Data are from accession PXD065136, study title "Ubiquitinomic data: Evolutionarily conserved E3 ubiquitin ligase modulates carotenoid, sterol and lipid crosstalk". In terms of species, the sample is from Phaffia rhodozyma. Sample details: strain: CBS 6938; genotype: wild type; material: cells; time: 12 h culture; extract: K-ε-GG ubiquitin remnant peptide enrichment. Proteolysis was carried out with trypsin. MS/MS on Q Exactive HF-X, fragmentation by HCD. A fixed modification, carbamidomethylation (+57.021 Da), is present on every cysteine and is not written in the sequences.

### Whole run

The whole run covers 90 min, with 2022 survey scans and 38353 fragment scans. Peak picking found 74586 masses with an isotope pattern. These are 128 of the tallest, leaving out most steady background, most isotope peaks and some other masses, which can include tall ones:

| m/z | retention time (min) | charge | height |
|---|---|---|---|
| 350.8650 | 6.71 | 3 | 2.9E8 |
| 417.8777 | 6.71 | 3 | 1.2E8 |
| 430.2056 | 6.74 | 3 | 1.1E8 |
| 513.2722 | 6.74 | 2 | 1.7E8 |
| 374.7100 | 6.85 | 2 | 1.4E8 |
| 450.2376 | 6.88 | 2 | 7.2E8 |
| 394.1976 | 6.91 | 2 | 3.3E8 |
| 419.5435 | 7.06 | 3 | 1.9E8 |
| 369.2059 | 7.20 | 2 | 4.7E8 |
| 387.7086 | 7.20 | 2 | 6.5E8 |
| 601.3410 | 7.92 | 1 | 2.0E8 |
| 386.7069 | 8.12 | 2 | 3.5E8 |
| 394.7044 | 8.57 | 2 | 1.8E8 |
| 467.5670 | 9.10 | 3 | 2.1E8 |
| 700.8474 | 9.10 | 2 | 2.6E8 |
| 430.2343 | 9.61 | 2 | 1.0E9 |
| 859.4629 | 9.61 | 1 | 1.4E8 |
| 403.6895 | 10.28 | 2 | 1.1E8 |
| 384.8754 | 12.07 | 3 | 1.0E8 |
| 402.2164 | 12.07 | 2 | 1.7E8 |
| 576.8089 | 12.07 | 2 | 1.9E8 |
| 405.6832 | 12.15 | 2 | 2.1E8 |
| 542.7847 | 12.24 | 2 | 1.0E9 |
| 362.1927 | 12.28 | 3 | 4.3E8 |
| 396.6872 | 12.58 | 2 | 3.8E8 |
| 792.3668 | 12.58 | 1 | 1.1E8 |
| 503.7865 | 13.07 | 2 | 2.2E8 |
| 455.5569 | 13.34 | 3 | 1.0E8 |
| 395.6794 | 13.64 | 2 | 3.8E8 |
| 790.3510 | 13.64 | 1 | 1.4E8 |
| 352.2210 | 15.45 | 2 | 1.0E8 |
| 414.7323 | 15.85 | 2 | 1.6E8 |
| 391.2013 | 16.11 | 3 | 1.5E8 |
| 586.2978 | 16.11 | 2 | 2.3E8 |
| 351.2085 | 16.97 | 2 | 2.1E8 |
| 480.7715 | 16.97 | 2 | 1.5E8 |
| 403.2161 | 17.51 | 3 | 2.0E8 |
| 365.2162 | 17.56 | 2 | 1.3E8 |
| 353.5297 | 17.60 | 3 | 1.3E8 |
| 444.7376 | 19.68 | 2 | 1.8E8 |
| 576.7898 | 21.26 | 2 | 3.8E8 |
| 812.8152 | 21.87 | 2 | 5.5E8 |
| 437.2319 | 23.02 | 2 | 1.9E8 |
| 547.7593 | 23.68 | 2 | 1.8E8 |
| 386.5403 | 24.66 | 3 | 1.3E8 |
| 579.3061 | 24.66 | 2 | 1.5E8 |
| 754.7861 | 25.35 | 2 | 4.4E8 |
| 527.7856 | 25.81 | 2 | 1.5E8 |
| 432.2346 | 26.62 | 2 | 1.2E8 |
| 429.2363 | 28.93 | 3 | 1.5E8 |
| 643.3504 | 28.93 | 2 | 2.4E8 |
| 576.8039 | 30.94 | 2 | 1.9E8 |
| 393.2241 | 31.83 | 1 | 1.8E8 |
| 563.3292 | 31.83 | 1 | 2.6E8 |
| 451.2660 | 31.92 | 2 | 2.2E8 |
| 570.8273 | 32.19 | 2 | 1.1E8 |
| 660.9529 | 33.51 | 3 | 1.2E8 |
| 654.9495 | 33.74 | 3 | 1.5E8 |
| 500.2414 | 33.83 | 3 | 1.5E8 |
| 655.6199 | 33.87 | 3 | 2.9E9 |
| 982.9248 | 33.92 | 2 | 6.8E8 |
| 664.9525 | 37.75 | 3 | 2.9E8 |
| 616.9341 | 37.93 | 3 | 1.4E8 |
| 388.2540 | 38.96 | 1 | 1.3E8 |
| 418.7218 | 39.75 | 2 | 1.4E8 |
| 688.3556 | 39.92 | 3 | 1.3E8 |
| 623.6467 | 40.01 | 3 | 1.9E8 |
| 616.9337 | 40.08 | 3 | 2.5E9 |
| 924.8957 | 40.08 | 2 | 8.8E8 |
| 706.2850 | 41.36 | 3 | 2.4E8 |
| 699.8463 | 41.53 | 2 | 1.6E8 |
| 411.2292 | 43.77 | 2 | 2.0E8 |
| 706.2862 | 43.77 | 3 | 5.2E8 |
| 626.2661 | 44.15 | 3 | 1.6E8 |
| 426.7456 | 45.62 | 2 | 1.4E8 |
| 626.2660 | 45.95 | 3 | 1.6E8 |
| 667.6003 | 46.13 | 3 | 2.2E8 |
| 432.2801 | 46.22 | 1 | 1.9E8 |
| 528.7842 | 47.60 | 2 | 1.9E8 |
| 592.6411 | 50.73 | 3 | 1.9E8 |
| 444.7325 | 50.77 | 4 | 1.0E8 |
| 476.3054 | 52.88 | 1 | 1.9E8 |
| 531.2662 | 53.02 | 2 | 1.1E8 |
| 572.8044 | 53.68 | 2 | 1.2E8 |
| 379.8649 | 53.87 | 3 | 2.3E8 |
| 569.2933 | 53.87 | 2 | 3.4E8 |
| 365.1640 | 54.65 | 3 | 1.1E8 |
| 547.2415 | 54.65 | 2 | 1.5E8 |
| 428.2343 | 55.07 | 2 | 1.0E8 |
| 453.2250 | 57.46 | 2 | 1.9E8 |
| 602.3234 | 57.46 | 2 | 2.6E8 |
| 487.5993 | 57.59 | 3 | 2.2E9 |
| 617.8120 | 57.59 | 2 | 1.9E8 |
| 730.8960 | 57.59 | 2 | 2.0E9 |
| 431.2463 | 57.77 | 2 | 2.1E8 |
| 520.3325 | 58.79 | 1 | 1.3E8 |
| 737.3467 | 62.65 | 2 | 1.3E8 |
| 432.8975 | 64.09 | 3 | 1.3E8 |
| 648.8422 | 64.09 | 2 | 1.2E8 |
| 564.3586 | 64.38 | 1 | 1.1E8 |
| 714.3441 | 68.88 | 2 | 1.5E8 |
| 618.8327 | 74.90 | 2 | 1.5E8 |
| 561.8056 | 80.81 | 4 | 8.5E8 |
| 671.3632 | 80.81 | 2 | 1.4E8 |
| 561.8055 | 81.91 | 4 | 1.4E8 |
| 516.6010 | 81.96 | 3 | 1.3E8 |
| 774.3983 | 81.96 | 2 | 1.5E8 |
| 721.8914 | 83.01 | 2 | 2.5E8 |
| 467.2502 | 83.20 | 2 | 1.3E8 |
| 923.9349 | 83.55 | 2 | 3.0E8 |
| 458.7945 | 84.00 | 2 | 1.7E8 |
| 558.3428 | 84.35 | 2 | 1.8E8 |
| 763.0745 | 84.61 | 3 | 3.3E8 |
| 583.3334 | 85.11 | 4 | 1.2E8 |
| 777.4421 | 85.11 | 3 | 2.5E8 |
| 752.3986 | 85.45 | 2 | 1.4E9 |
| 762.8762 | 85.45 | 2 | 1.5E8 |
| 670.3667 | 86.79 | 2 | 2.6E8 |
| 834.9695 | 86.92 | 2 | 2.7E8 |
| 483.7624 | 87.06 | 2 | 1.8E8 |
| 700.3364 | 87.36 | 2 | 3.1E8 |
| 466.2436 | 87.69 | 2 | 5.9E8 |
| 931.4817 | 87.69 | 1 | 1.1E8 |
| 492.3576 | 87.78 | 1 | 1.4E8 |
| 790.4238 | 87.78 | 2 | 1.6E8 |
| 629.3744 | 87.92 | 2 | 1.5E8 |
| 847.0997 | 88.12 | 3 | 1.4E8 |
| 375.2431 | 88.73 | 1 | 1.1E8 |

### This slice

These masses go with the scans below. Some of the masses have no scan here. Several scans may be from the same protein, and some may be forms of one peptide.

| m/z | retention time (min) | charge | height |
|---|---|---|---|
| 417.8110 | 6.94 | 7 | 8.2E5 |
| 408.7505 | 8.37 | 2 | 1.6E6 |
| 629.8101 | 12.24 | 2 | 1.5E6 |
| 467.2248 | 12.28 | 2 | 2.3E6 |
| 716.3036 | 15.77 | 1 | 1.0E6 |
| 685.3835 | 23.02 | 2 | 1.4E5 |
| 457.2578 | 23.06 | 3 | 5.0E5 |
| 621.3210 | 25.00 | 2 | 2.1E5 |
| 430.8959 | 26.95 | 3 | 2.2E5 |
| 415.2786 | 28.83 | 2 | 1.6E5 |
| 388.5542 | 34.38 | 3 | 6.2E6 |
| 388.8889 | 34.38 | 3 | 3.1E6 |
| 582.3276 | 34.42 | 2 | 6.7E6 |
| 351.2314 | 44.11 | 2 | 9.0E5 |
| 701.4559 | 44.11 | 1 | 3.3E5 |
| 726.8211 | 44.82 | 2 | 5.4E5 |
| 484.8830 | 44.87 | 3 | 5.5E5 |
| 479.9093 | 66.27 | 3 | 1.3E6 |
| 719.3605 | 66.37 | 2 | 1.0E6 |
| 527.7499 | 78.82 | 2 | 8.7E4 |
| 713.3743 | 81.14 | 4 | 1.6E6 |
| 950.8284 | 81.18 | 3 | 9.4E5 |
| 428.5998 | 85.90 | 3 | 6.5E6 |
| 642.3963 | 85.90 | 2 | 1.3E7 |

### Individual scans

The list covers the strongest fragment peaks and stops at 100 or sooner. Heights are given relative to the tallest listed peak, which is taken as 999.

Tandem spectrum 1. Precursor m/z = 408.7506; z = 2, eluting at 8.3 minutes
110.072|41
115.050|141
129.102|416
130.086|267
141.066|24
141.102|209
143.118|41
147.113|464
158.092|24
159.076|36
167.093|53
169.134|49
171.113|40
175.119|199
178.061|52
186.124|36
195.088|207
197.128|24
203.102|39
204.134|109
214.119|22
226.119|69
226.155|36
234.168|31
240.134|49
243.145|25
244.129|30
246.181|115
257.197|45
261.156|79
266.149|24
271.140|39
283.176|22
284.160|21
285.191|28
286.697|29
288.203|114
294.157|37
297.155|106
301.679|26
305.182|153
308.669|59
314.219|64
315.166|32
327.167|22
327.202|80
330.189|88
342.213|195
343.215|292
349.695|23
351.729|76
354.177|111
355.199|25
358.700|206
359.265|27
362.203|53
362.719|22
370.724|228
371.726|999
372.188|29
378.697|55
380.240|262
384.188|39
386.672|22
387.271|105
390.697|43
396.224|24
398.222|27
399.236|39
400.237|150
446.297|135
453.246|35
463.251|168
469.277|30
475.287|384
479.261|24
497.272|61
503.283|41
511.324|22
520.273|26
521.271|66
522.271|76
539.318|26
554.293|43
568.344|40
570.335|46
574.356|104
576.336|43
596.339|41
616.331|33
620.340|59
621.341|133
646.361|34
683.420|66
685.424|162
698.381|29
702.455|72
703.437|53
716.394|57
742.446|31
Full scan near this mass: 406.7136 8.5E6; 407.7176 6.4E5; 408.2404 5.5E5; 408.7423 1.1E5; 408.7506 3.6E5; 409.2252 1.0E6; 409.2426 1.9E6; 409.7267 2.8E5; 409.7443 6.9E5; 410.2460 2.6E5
Fragment assignments: 147.113 is y1 +K; 204.134 is y2 +G; 305.182 is y3 +T; 475.287 is y5 +GI; 574.356 is y6 +V; 342.213 is b2 +K(gg)V; 399.236 is b3 +G; 129.102 is y1-H2O; 130.086 is y1-NH3; 186.124 is y2-H2O; 596.339 is b5-NH3; 314.219 is a2; 400.237 is prec-NH3(2+)
Proposed peptide: K(gg)VGITGK (confidence 99%)

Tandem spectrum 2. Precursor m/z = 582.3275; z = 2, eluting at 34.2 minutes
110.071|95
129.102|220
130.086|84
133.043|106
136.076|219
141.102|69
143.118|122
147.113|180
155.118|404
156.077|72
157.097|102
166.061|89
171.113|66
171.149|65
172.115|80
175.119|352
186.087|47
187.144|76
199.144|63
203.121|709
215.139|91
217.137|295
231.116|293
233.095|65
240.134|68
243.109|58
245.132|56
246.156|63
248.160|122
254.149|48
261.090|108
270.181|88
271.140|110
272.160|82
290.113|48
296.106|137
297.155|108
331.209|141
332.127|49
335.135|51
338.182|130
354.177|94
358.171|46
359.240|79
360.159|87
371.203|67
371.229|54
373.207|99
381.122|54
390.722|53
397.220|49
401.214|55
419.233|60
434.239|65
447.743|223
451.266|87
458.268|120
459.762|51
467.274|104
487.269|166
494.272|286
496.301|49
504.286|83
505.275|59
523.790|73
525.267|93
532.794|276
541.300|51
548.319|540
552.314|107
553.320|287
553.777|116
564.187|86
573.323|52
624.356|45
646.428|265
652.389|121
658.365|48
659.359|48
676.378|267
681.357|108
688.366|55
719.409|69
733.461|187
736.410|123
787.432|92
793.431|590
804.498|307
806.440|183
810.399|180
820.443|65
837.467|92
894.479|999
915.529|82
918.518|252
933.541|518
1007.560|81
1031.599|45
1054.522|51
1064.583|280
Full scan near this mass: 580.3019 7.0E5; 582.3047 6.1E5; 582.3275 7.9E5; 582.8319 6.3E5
Fragment assignments: 175.119 is y1 +R; 331.209 is y3 +GV; 494.272 is y4 +Y; 736.410 is y5 +K(gg); 793.431 is y6 +G; 397.220 is y6(2+); 894.479 is y7 +T; 447.743 is y7(2+); 1007.560 is y8 +I; 504.286 is y8(2+); 1064.583 is y9 +G; 532.794 is y9(2+); 157.097 is b2 +VG; 270.181 is b3 +I; 371.229 is b4 +T; 523.790 is y9-H2O(2+); 129.102 is a2; 573.323 is prec-H2O(2+); 254.149 is internal GIT-H2O; 272.160 is internal GIT; 401.214 is internal TGK(gg); 136.076 is imm Y
Proposed peptide: VGITGK(gg)YGVR (confidence 90%)

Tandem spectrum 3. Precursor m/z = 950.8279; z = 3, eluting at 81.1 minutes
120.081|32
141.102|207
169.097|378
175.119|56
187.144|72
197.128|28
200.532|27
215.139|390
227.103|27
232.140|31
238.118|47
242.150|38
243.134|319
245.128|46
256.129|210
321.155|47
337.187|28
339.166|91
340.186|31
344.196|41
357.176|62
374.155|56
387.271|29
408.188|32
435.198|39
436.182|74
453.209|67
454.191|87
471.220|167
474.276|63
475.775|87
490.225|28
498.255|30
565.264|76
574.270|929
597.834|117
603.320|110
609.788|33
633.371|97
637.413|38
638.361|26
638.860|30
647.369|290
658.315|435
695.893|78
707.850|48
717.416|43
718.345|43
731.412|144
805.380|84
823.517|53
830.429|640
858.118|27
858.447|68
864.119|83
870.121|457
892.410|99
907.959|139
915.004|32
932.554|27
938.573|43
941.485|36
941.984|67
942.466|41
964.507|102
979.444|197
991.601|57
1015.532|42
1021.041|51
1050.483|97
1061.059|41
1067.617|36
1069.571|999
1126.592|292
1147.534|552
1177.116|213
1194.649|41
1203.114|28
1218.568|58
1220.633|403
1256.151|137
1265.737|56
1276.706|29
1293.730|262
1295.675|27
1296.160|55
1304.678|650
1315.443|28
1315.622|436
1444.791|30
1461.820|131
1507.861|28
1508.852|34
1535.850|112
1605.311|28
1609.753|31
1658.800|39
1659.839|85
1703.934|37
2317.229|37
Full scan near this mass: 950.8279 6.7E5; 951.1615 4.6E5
Fragment assignments: 175.119 is y1 +R; 232.140 is y2 +G; 474.276 is y3 +K(gg); 603.320 is y4 +E; 718.345 is y5 +D; 805.380 is y6 +S; 892.410 is y7 +S; 979.444 is y8 +S; 490.225 is y8(2+); 1050.483 is y9 +A; 1147.534 is y10 +P; 574.270 is y10(2+); 1218.568 is y11 +A; 609.788 is y11(2+); 1315.622 is y12 +P; 658.315 is y12(2+); 707.850 is y13(2+) +V; 1658.800 is y15 +PF; 907.959 is y16(2+) +R; 964.507 is y17(2+) +L; 1021.041 is y18(2+) +L; 1069.571 is y19(2+) +P; 1126.592 is y20(2+) +N; 1177.116 is y21(2+) +T; 1220.633 is y22(2+) +S; 1256.151 is y23(2+) +A; 1304.678 is y24(2+) +P; 870.121 is y24(3+); 243.134 is b2 +LE; 340.186 is b3 +P; 498.255 is b5 +AS; 1535.850 is b14; 1703.934 is b16 +PA; 565.264 is y10-H2O(2+); 1061.059 is y19-NH3(2+); 1295.675 is y24-H2O(2+); 1296.160 is y24-NH3(2+); 215.139 is a2; 1507.861 is a14; 141.102 is internal PA-CO; 169.097 is internal PA; 197.128 is internal VP; 227.103 is internal EP; 238.118 is internal PAS-H2O; 245.128 is internal PF; 256.129 is internal PAS; 337.187 is internal PAPA; 344.196 is internal PFV; 357.176 is internal PAST; 471.220 is internal PASTN; 120.081 is imm F; 1508.852 is a14 13C
Proposed peptide: LEPASTNPLLRPFVPAPASSSDEK(gg)GR (confidence 99%)

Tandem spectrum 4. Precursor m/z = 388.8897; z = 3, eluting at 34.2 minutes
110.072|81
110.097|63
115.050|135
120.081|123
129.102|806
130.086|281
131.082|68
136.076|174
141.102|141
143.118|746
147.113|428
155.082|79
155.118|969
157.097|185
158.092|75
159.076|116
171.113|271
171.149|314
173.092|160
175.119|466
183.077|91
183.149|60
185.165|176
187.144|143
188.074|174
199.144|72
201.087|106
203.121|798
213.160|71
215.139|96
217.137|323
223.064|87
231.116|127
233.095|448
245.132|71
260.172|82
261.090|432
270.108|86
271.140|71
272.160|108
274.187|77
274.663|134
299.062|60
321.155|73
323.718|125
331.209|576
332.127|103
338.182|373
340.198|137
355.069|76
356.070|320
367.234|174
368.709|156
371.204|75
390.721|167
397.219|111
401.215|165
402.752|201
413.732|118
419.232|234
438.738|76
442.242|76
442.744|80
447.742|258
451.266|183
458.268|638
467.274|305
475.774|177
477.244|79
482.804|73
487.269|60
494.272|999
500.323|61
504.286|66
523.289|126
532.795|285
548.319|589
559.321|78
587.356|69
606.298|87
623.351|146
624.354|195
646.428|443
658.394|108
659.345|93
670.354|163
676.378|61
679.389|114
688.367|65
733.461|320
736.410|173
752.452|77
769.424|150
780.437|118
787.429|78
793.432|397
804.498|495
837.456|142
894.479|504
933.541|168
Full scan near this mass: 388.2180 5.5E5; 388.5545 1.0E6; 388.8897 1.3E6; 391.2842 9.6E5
Fragment assignments: 175.119 is y1 +R; 274.187 is y2 +V; 331.209 is y3 +G; 494.272 is y4 +Y; 736.410 is y5 +K(gg); 368.709 is y5(2+); 793.432 is y6 +G; 397.219 is y6(2+); 894.479 is y7 +T; 447.742 is y7(2+); 504.286 is y8(2+) +I; 532.795 is y9(2+) +G; 157.097 is b2 +VG; 158.092 is y1-NH3; 477.244 is y4-NH3; 438.738 is y7-H2O(2+); 129.102 is a2; 272.160 is internal GIT; 401.215 is internal TGK(gg); 136.076 is imm Y
Proposed peptide: VGITGK(gg)YGVR isolated at M+1 (confidence 99%)

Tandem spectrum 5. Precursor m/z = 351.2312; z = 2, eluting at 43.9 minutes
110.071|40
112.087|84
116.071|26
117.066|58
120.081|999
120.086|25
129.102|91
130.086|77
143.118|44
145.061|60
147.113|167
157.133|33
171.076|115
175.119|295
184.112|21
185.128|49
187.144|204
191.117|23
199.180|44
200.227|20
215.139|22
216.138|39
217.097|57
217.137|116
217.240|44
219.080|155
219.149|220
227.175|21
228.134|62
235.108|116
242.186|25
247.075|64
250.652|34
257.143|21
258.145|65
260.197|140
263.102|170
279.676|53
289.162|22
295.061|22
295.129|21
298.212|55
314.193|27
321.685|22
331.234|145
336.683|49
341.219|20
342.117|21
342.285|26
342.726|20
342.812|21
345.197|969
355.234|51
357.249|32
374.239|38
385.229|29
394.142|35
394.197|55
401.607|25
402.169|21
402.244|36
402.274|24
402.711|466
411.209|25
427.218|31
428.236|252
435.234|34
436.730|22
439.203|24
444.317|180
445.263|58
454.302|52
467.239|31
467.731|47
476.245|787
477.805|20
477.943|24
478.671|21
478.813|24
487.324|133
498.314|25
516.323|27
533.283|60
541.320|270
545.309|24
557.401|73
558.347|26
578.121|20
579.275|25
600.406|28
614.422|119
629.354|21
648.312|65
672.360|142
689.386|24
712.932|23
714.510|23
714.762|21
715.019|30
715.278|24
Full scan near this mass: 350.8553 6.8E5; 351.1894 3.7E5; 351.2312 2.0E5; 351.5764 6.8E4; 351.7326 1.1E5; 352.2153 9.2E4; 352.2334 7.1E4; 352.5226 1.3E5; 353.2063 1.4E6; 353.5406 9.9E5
Fragment assignments: 147.113 is y1 +K; 260.197 is y2 +I; 331.234 is y3 +A; 444.317 is y4 +I; 557.401 is y5 +L; 614.422 is y6 +G; 145.061 is b2 +SG; 258.145 is b3 +L; 129.102 is y1-H2O; 130.086 is y1-NH3; 242.186 is y2-H2O; 117.066 is a2
Proposed peptide: SGLIAIK (confidence 90%)

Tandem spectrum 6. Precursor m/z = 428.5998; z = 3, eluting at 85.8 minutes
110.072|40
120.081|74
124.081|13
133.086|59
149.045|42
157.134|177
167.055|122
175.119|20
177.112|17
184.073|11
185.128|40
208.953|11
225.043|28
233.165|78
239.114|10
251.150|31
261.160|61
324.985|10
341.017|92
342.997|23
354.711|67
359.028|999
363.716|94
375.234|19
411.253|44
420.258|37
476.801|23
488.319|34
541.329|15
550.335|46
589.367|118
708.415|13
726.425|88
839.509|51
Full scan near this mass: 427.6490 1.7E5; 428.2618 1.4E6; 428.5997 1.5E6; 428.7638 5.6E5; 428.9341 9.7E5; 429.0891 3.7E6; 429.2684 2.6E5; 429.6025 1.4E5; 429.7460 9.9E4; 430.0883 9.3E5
Fragment assignments: 175.119 is y1 +R; 375.234 is y3 +SL; 488.319 is y4 +I; 589.367 is y5 +T; 726.425 is y6 +H; 363.716 is y6(2+); 839.509 is y7 +L; 420.258 is y7(2+); 476.801 is y8(2+) +L; 550.335 is y9(2+) +F; 185.128 is b2 +AL; 708.415 is y6-H2O; 354.711 is y6-H2O(2+); 411.253 is y7-H2O(2+); 541.329 is y9-H2O(2+); 157.134 is a2; 110.072 is imm H; 120.081 is imm F
Proposed peptide: ALFLLHTISLR (confidence 99%)

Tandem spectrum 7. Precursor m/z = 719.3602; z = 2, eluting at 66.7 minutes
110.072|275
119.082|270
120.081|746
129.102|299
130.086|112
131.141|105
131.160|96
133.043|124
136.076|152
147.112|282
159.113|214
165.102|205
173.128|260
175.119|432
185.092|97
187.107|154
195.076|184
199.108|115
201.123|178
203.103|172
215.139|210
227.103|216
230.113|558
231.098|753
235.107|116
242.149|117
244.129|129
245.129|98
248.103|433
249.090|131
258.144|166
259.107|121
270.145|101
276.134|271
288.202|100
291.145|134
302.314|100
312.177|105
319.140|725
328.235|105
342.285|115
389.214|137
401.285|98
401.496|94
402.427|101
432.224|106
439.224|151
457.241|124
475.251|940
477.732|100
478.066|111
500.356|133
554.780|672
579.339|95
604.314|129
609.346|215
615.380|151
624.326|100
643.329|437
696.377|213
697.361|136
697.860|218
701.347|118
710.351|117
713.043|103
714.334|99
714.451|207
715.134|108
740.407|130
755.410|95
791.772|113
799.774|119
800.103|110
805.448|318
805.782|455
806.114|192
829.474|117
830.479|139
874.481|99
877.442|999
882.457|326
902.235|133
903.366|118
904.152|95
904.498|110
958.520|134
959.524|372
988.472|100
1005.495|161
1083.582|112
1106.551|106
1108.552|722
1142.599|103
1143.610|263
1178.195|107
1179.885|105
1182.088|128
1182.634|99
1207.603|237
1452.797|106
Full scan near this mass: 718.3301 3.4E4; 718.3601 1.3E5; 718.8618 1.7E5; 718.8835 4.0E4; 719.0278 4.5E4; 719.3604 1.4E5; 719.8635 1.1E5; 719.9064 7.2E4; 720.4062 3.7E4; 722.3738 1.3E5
Fragment assignments: 175.119 is y1 +R; 312.177 is y2 +H; 609.346 is y5 +PLS; 696.377 is y6 +S; 882.457 is y7 +W; 1108.552 is y9 +PE; 554.780 is y9(2+); 604.314 is y10(2+) +V; 231.098 is b2 +TE; 203.103 is a2; 710.351 is prec-H2O(2+); 110.072 is imm H
Proposed peptide: TEVPEWSPLSHR (confidence 99%)
Further peaks fit a co-eluting peptide: TQTM(ox)EDVDVILR (2+, m/z 718.36): 230.113 is b2; 288.202 is y2; 401.285 is y3; 500.356 is y4; 615.380 is y5; 714.451 is y6; 829.474 is y7; 958.520 is y8

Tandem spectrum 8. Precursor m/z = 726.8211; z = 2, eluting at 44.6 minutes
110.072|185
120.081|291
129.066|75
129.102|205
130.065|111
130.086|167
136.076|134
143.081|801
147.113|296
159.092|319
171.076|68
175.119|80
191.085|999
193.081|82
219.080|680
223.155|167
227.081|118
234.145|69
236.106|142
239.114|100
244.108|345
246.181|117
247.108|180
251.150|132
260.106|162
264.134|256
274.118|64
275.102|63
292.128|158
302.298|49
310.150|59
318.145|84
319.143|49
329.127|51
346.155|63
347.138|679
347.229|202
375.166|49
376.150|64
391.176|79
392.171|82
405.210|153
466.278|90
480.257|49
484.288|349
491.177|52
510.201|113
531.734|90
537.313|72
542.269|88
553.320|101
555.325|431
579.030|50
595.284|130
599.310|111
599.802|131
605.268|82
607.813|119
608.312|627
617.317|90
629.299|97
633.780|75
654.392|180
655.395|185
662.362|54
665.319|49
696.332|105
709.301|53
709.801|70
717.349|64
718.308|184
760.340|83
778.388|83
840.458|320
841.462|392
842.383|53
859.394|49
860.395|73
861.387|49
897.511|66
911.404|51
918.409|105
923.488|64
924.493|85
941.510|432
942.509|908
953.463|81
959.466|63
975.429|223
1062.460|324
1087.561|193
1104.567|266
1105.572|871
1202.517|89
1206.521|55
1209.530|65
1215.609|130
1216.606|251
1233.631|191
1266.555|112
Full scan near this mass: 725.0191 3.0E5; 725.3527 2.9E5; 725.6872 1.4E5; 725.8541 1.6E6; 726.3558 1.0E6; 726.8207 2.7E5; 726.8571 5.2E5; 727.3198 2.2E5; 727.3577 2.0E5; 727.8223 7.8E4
Fragment assignments: 147.113 is y1 +K; 234.145 is y2 +S; 405.210 is y4 +GN; 542.269 is y5 +H; 629.299 is y6 +S; 760.340 is y7 +M; 861.387 is y8 +T; 918.409 is y9 +G; 975.429 is y10 +G; 1062.460 is y11 +S; 531.734 is y11(2+); 1209.530 is y12 +F; 605.268 is y12(2+); 1266.555 is y13 +G; 633.780 is y13(2+); 244.108 is b2 +WG; 391.176 is b3 +F; 129.102 is y1-H2O; 130.086 is y1-NH3; 718.308 is prec-NH3(2+); 110.072 is imm H; 120.081 is imm F; 159.092 is imm W
Proposed peptide: WGFSGGTMSHGNSK (confidence 99%)
Further peaks fit a co-eluting peptide: SMQYTDAVAHTVK (2+, m/z 725.85): 219.080 is b2; 246.181 is y2; 347.138 is b3; 347.229 is y3; 484.288 is y4; 510.201 is b4; 555.325 is y5; 654.392 is y6; 840.458 is y8; 941.510 is y9; 1104.567 is y10

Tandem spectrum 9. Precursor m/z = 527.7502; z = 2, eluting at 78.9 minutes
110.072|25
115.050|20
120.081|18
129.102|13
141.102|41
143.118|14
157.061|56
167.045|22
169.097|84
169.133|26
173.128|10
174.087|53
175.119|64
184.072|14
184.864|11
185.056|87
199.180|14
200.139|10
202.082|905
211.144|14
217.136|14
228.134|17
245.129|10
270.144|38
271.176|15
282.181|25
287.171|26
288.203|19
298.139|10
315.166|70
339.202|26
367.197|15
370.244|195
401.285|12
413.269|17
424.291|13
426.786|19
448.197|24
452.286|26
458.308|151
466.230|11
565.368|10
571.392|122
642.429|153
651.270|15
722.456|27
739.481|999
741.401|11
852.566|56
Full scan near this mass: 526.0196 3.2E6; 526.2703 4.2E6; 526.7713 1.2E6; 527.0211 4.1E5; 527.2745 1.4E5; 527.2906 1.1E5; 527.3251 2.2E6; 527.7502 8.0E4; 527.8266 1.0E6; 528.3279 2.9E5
Fragment assignments: no ion series assigned
Proposed peptide: unassigned
Seems to contain ions of: SNLPAIGIIR (2+, m/z 527.33): 175.119 is y1; 202.082 is b2; 288.203 is y2; 315.166 is b3; 401.285 is y3; 458.308 is y4; 571.392 is y5; 642.429 is y6; 739.481 is y7; 852.566 is y8

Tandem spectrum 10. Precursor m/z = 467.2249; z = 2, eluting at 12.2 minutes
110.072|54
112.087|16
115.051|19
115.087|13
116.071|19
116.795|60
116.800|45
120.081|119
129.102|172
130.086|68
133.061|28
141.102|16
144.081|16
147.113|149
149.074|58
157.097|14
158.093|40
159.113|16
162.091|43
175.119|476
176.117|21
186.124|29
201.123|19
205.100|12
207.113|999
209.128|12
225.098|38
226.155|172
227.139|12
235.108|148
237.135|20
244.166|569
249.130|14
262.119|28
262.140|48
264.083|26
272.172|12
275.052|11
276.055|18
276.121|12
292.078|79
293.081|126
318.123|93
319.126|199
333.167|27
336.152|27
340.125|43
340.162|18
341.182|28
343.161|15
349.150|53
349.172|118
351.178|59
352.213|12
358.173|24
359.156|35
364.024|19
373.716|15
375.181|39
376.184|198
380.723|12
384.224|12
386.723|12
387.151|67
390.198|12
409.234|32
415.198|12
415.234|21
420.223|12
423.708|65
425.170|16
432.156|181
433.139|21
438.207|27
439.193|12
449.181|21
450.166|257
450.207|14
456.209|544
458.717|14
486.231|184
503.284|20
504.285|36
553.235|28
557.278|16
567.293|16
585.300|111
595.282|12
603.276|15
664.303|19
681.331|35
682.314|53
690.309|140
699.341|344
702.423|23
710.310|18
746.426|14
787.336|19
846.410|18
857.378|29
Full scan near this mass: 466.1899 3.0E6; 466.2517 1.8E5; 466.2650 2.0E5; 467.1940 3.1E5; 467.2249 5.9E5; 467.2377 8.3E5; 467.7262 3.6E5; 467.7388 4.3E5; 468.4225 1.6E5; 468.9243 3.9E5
Fragment assignments: 147.113 is y1 +K; 262.140 is y2 +D; 349.172 is y3 +S; 486.231 is y4 +H; 585.300 is y5 +V; 699.341 is y6 +N; 846.410 is y7 +F; 423.708 is y7(2+); 235.108 is b2 +SF; 349.150 is b3 +N; 787.336 is b7; 129.102 is y1-H2O; 130.086 is y1-NH3; 567.293 is y5-H2O; 681.331 is y6-H2O; 682.314 is y6-NH3; 415.198 is y7-NH3(2+); 207.113 is a2; 458.717 is prec-NH3(2+); 340.125 is internal HSD; 351.178 is internal NVH; 438.207 is internal NVHS; 439.193 is internal VHSD; 110.072 is imm H; 120.081 is imm F
Proposed peptide: SFNVHSDK (confidence 99%)

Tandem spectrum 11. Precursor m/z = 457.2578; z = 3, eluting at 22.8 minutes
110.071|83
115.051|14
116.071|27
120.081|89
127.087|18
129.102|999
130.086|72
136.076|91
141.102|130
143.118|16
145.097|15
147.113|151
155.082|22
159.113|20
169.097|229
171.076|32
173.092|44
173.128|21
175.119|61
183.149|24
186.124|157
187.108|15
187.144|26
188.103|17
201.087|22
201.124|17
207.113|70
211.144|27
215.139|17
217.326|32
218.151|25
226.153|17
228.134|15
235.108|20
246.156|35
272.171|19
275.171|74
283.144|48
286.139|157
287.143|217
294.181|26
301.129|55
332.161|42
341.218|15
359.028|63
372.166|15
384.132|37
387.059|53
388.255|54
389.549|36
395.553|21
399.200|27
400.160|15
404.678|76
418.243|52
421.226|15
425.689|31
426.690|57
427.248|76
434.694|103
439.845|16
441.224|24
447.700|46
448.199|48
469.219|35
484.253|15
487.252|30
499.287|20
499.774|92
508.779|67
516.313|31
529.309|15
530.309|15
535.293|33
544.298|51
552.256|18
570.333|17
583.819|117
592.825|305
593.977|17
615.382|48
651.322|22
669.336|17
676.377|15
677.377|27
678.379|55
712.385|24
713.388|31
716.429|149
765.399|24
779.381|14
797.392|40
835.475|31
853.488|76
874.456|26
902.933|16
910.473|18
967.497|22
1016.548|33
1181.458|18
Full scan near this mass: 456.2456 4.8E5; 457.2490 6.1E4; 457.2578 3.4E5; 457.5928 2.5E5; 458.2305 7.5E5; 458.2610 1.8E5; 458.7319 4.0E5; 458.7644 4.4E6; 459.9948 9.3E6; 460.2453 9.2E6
Fragment assignments: 147.113 is y1 +K; 218.151 is y2 +A; 275.171 is y3 +G; 388.255 is y4 +I; 516.313 is y5 +Q; 615.382 is y6 +V; 716.429 is y7 +T; 853.488 is y8 +H; 427.248 is y8(2+); 1016.548 is y9 +Y; 508.779 is y9(2+); 544.298 is y10(2+) +A; 592.825 is y11(2+) +P; 395.553 is y11(3+); 186.124 is b2 +GK; 129.102 is y1-H2O; 130.086 is y1-NH3; 201.124 is y2-NH3; 499.287 is y5-NH3; 835.475 is y8-H2O; 418.243 is y8-H2O(2+); 499.774 is y9-H2O(2+); 535.293 is y10-H2O(2+); 583.819 is y11-H2O(2+); 169.097 is b2-NH3; 332.161 is internal PAY; 341.218 is internal VQI; 372.166 is internal AYH; 469.219 is internal PAYH; 669.336 is internal PAYHTV; 110.071 is imm H; 136.076 is imm Y
Proposed peptide: GKPAYHTVQIGAK (confidence 99%)

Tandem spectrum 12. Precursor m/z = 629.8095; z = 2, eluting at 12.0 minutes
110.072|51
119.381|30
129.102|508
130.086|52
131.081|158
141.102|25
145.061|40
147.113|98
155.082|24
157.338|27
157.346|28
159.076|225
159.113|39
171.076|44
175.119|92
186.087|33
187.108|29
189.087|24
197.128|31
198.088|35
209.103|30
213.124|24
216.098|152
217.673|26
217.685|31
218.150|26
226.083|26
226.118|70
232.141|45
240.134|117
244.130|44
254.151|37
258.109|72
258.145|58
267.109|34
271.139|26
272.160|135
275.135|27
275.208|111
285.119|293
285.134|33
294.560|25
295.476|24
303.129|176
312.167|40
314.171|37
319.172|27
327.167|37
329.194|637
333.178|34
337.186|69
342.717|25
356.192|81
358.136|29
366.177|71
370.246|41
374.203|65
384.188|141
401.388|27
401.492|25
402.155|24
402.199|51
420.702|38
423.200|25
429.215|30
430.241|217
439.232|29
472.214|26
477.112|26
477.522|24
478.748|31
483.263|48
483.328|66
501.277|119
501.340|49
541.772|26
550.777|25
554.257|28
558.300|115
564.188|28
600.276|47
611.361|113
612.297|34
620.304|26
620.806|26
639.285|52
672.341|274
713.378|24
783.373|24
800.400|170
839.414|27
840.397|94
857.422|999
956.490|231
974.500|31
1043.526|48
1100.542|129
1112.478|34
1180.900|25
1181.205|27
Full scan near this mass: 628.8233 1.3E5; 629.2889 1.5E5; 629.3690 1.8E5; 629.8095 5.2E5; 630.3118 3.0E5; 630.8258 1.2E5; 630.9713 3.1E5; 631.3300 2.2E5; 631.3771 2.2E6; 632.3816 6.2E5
Fragment assignments: 175.119 is y1 +R; 232.141 is y2 +G; 329.194 is y3 +P; 430.241 is y4 +T; 558.300 is y5 +Q; 672.341 is y6 +N; 800.400 is y7 +Q; 857.422 is y8 +G; 429.215 is y8(2+); 956.490 is y9 +V; 478.748 is y9(2+); 1043.526 is y10 +S; 1100.542 is y11 +G; 550.777 is y11(2+); 159.076 is b2 +SA; 216.098 is b3 +G; 303.129 is b4 +S; 402.199 is b5 +V; 312.167 is y3-NH3; 783.373 is y7-NH3; 839.414 is y8-H2O; 840.397 is y8-NH3; 420.702 is y8-NH3(2+); 541.772 is y11-H2O(2+); 198.088 is b3-H2O; 285.119 is b4-H2O; 384.188 is b5-H2O; 131.081 is a2; 275.135 is a4; 374.203 is a5; 620.806 is prec-H2O(2+); 145.061 is internal GS; 155.082 is internal PG; 159.113 is internal SV-CO; 186.087 is internal GQ; 187.108 is internal SV; 226.118 is internal GSV-H2O; 244.130 is internal GSV; 327.167 is internal QTP; 472.214 is internal QNQT
Proposed peptide: SAGSVGQNQTPGR (confidence 99%)

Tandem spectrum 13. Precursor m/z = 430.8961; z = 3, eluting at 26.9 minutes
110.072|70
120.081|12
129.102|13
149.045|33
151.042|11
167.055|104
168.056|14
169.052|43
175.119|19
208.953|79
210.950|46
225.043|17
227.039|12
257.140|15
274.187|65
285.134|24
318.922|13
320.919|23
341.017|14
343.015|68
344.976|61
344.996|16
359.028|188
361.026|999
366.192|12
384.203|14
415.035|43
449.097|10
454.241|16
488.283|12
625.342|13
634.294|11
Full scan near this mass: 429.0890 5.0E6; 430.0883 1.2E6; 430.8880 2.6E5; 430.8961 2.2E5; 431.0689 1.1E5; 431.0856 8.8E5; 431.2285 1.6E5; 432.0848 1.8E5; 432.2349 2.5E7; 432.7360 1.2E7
Fragment assignments: 175.119 is y1 +R; 274.187 is y2 +V; 488.283 is y4 +VD; 625.342 is y5 +H; 454.241 is y8(2+) +PGQ; 285.134 is b2 +HF; 384.203 is b3 +V; 366.192 is b3-H2O; 257.140 is a2; 110.072 is imm H; 120.081 is imm F
Proposed peptide: HFVPGQHVDVR (confidence 85%)

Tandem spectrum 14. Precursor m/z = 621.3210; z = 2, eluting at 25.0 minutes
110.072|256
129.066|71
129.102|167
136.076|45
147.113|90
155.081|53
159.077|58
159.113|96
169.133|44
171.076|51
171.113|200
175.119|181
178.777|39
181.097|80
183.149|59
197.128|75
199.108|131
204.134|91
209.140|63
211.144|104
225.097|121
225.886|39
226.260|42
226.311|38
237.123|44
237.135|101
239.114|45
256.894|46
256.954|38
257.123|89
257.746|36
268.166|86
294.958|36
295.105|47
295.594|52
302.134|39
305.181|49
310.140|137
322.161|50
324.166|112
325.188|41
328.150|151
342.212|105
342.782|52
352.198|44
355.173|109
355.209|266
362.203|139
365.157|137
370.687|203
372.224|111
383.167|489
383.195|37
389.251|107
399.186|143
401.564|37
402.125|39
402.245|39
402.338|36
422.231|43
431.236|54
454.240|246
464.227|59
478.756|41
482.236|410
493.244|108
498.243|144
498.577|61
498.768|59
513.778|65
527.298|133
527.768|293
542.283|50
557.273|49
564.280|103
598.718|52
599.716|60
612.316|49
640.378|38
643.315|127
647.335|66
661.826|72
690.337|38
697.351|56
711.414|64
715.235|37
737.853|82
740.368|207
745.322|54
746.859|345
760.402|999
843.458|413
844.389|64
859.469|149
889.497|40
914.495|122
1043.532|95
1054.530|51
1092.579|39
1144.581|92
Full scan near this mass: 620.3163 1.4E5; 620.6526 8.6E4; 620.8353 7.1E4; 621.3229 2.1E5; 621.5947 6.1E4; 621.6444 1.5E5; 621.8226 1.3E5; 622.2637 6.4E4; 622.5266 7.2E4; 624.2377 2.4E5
Fragment assignments: 147.113 is y1 +K; 204.134 is y2 +G; 305.181 is y3 +T; 362.203 is y4 +G; 493.244 is y5 +M; 564.280 is y6 +A; 760.402 is y8 +PV; 859.469 is y9 +V; 498.768 is y10(2+) +H; 542.283 is y11(2+) +S; 159.077 is b2 +SA; 383.167 is b4 +SH; 482.236 is b5 +V; 129.102 is y1-H2O; 365.157 is b4-H2O; 464.227 is b5-H2O; 355.173 is a4; 454.240 is a5; 612.316 is prec-H2O(2+); 268.166 is internal PVA; 324.166 is internal SHV; 557.273 is internal PVAMGT; 110.072 is imm H
Proposed peptide: SASHVPVAMGTGK (confidence 99%)

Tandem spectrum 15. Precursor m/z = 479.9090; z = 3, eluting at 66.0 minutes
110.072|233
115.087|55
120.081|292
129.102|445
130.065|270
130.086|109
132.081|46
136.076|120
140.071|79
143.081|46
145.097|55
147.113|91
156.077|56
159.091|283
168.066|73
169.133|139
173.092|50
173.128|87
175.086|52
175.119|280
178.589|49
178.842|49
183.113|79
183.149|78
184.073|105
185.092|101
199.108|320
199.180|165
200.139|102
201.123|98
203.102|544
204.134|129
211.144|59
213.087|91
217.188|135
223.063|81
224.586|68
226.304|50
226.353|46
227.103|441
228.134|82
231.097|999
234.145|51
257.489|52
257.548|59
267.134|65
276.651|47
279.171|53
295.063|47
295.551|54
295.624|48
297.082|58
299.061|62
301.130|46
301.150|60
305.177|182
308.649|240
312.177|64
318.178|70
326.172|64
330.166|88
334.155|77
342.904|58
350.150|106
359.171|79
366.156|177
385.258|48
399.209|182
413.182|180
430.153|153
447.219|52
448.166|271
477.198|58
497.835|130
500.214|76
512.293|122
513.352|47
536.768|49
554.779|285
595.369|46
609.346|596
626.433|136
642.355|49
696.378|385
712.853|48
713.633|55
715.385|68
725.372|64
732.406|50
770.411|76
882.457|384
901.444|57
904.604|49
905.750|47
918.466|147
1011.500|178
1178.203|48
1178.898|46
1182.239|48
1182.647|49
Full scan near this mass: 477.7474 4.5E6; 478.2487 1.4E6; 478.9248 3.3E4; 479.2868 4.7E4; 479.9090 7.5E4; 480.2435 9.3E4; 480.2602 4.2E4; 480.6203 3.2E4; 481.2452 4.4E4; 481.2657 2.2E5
The same neutral mass as scan 7, in a different charge state. Recurring here: scan 7's b2, y1, y2, y5, y6, y7 and y9(2+).
Fragment assignments: 175.119 is y1 +R; 312.177 is y2 +H; 399.209 is y3 +S; 512.293 is y4 +L; 609.346 is y5 +P; 305.177 is y5(2+); 696.378 is y6 +S; 882.457 is y7 +W; 1011.500 is y8 +E; 554.779 is y9(2+) +P; 231.097 is b2 +TE; 330.166 is b3 +V; 213.087 is b2-H2O; 203.102 is a2; 326.172 is internal EVP; 413.182 is internal PEW; 500.214 is internal PEWS; 110.072 is imm H; 159.091 is imm W
Proposed peptide: TEVPEWSPLSHR (confidence 99%)

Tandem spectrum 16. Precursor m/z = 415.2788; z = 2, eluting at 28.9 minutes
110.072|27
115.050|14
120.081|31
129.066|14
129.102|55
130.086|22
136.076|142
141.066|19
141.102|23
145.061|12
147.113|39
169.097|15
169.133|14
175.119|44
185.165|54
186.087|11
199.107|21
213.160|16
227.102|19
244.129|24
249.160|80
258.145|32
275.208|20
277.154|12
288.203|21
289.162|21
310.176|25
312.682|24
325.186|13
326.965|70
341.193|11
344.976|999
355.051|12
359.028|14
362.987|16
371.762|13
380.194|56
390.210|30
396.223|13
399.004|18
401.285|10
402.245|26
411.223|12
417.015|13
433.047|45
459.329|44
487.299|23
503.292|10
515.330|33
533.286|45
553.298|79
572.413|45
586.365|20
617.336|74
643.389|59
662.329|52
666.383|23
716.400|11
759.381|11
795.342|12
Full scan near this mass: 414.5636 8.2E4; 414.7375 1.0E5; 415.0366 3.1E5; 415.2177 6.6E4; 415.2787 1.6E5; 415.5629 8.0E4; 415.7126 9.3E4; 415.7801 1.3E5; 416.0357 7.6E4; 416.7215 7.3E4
Against scan 5, this peptide measures about 128.10 Da heavier. Shared peaks include scan 5's b2, b3 and y1. Shifted by that mass: that scan's y3 to 459.329 (y4 here), y4 to 572.413 (y5 here).
Fragment assignments: 147.113 is y1 +K; 275.208 is y2 +K; 459.329 is y4 +AI; 572.413 is y5 +I; 371.762 is y7(2+) +GL; 145.061 is b2 +SG; 258.145 is b3 +L; 129.102 is y1-H2O; 130.086 is y1-NH3
Proposed peptide: SGLIAIKK (confidence 90%)
Further peaks fit a co-eluting peptide: APEMLGGR (2+, m/z 415.71): 169.097 is b2; 175.119 is y1; 289.162 is y3; 402.245 is y4; 533.286 is y5; 662.329 is y6; 759.381 is y7

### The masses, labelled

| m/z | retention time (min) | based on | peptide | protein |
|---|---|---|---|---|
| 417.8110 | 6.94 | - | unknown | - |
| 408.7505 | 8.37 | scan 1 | K(gg)VGITGK | 60s ribosomal protein l37a (A0A0F7SRP7) |
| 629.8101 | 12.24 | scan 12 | SAGSVGQNQTPGR | Large ribosomal subunit protein uL3m (A0A0F7SW86) |
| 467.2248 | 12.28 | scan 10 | SFNVHSDK | WD40 repeat-containing protein (A0A0F7SMJ7) |
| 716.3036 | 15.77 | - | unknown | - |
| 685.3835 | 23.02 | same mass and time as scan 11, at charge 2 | GKPAYHTVQIGAK | Large ribosomal subunit protein uL3m (A0A0F7SW86) |
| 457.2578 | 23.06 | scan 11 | GKPAYHTVQIGAK | Large ribosomal subunit protein uL3m (A0A0F7SW86) |
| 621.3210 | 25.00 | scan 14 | SASHVPVAMGTGK | WD40 repeat-containing protein (A0A0F7SMJ7) |
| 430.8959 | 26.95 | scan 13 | HFVPGQHVDVR | Large ribosomal subunit protein uL3m (A0A0F7SW86) |
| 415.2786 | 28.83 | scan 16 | SGLIAIKK | Large ribosomal subunit protein uL3m (A0A0F7SW86) |
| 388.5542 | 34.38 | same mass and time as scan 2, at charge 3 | VGITGK(gg)YGVR | 60s ribosomal protein l37a (A0A0F7SRP7) |
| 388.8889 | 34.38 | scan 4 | VGITGK(gg)YGVR isolated at M+1 | 60s ribosomal protein l37a (A0A0F7SRP7) |
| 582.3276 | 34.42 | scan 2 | VGITGK(gg)YGVR | 60s ribosomal protein l37a (A0A0F7SRP7) |
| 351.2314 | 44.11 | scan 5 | SGLIAIK | Large ribosomal subunit protein uL3m (A0A0F7SW86) |
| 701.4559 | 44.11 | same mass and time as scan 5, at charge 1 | SGLIAIK | Large ribosomal subunit protein uL3m (A0A0F7SW86) |
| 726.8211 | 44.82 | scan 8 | WGFSGGTMSHGNSK | Large ribosomal subunit protein uL3m (A0A0F7SW86) |
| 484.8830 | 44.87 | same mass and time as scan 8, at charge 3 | WGFSGGTMSHGNSK | Large ribosomal subunit protein uL3m (A0A0F7SW86) |
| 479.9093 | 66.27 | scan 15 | TEVPEWSPLSHR | Large ribosomal subunit protein uL3m (A0A0F7SW86) |
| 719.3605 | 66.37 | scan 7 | TEVPEWSPLSHR | Large ribosomal subunit protein uL3m (A0A0F7SW86) |
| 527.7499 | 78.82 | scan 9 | unknown | - |
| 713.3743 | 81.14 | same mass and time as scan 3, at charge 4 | LEPASTNPLLRPFVPAPASSSDEK(gg)GR | Queuosine 5'-phosphate N-glycosylase/hydrolase (A0A0F7SJX0) |
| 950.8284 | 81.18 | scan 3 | LEPASTNPLLRPFVPAPASSSDEK(gg)GR | Queuosine 5'-phosphate N-glycosylase/hydrolase (A0A0F7SJX0) |
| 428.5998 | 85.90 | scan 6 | ALFLLHTISLR | Queuosine 5'-phosphate N-glycosylase/hydrolase (A0A0F7SJX0) |
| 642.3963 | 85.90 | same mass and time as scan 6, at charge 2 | ALFLLHTISLR | Queuosine 5'-phosphate N-glycosylase/hydrolase (A0A0F7SJX0) |

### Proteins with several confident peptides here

- Scans 1, 2 and 4: 2 peptides of 60s ribosomal protein l37a (A0A0F7SRP7, Phaffia rhodozyma). These scans cover residues 7-17 of its 92 residues.
- Scans 3 and 6: 2 peptides of Queuosine 5'-phosphate N-glycosylase/hydrolase (A0A0F7SJX0, Phaffia rhodozyma). These scans cover residues 243-253 and 306-331 of its 418 residues.
- Scans 5, 7, 8, 11, 12, 13, 15 and 16: 7 peptides of Large ribosomal subunit protein uL3m (A0A0F7SW86, Phaffia rhodozyma). These scans cover residues 1271-1290, 1327-1339, 1407-1417, 1432-1445 and 1449-1461 of its 1571 residues.
- Scans 10 and 14: 2 peptides of WD40 repeat-containing protein (A0A0F7SMJ7, Phaffia rhodozyma). These scans cover residues 264-276 and 334-341 of its 566 residues.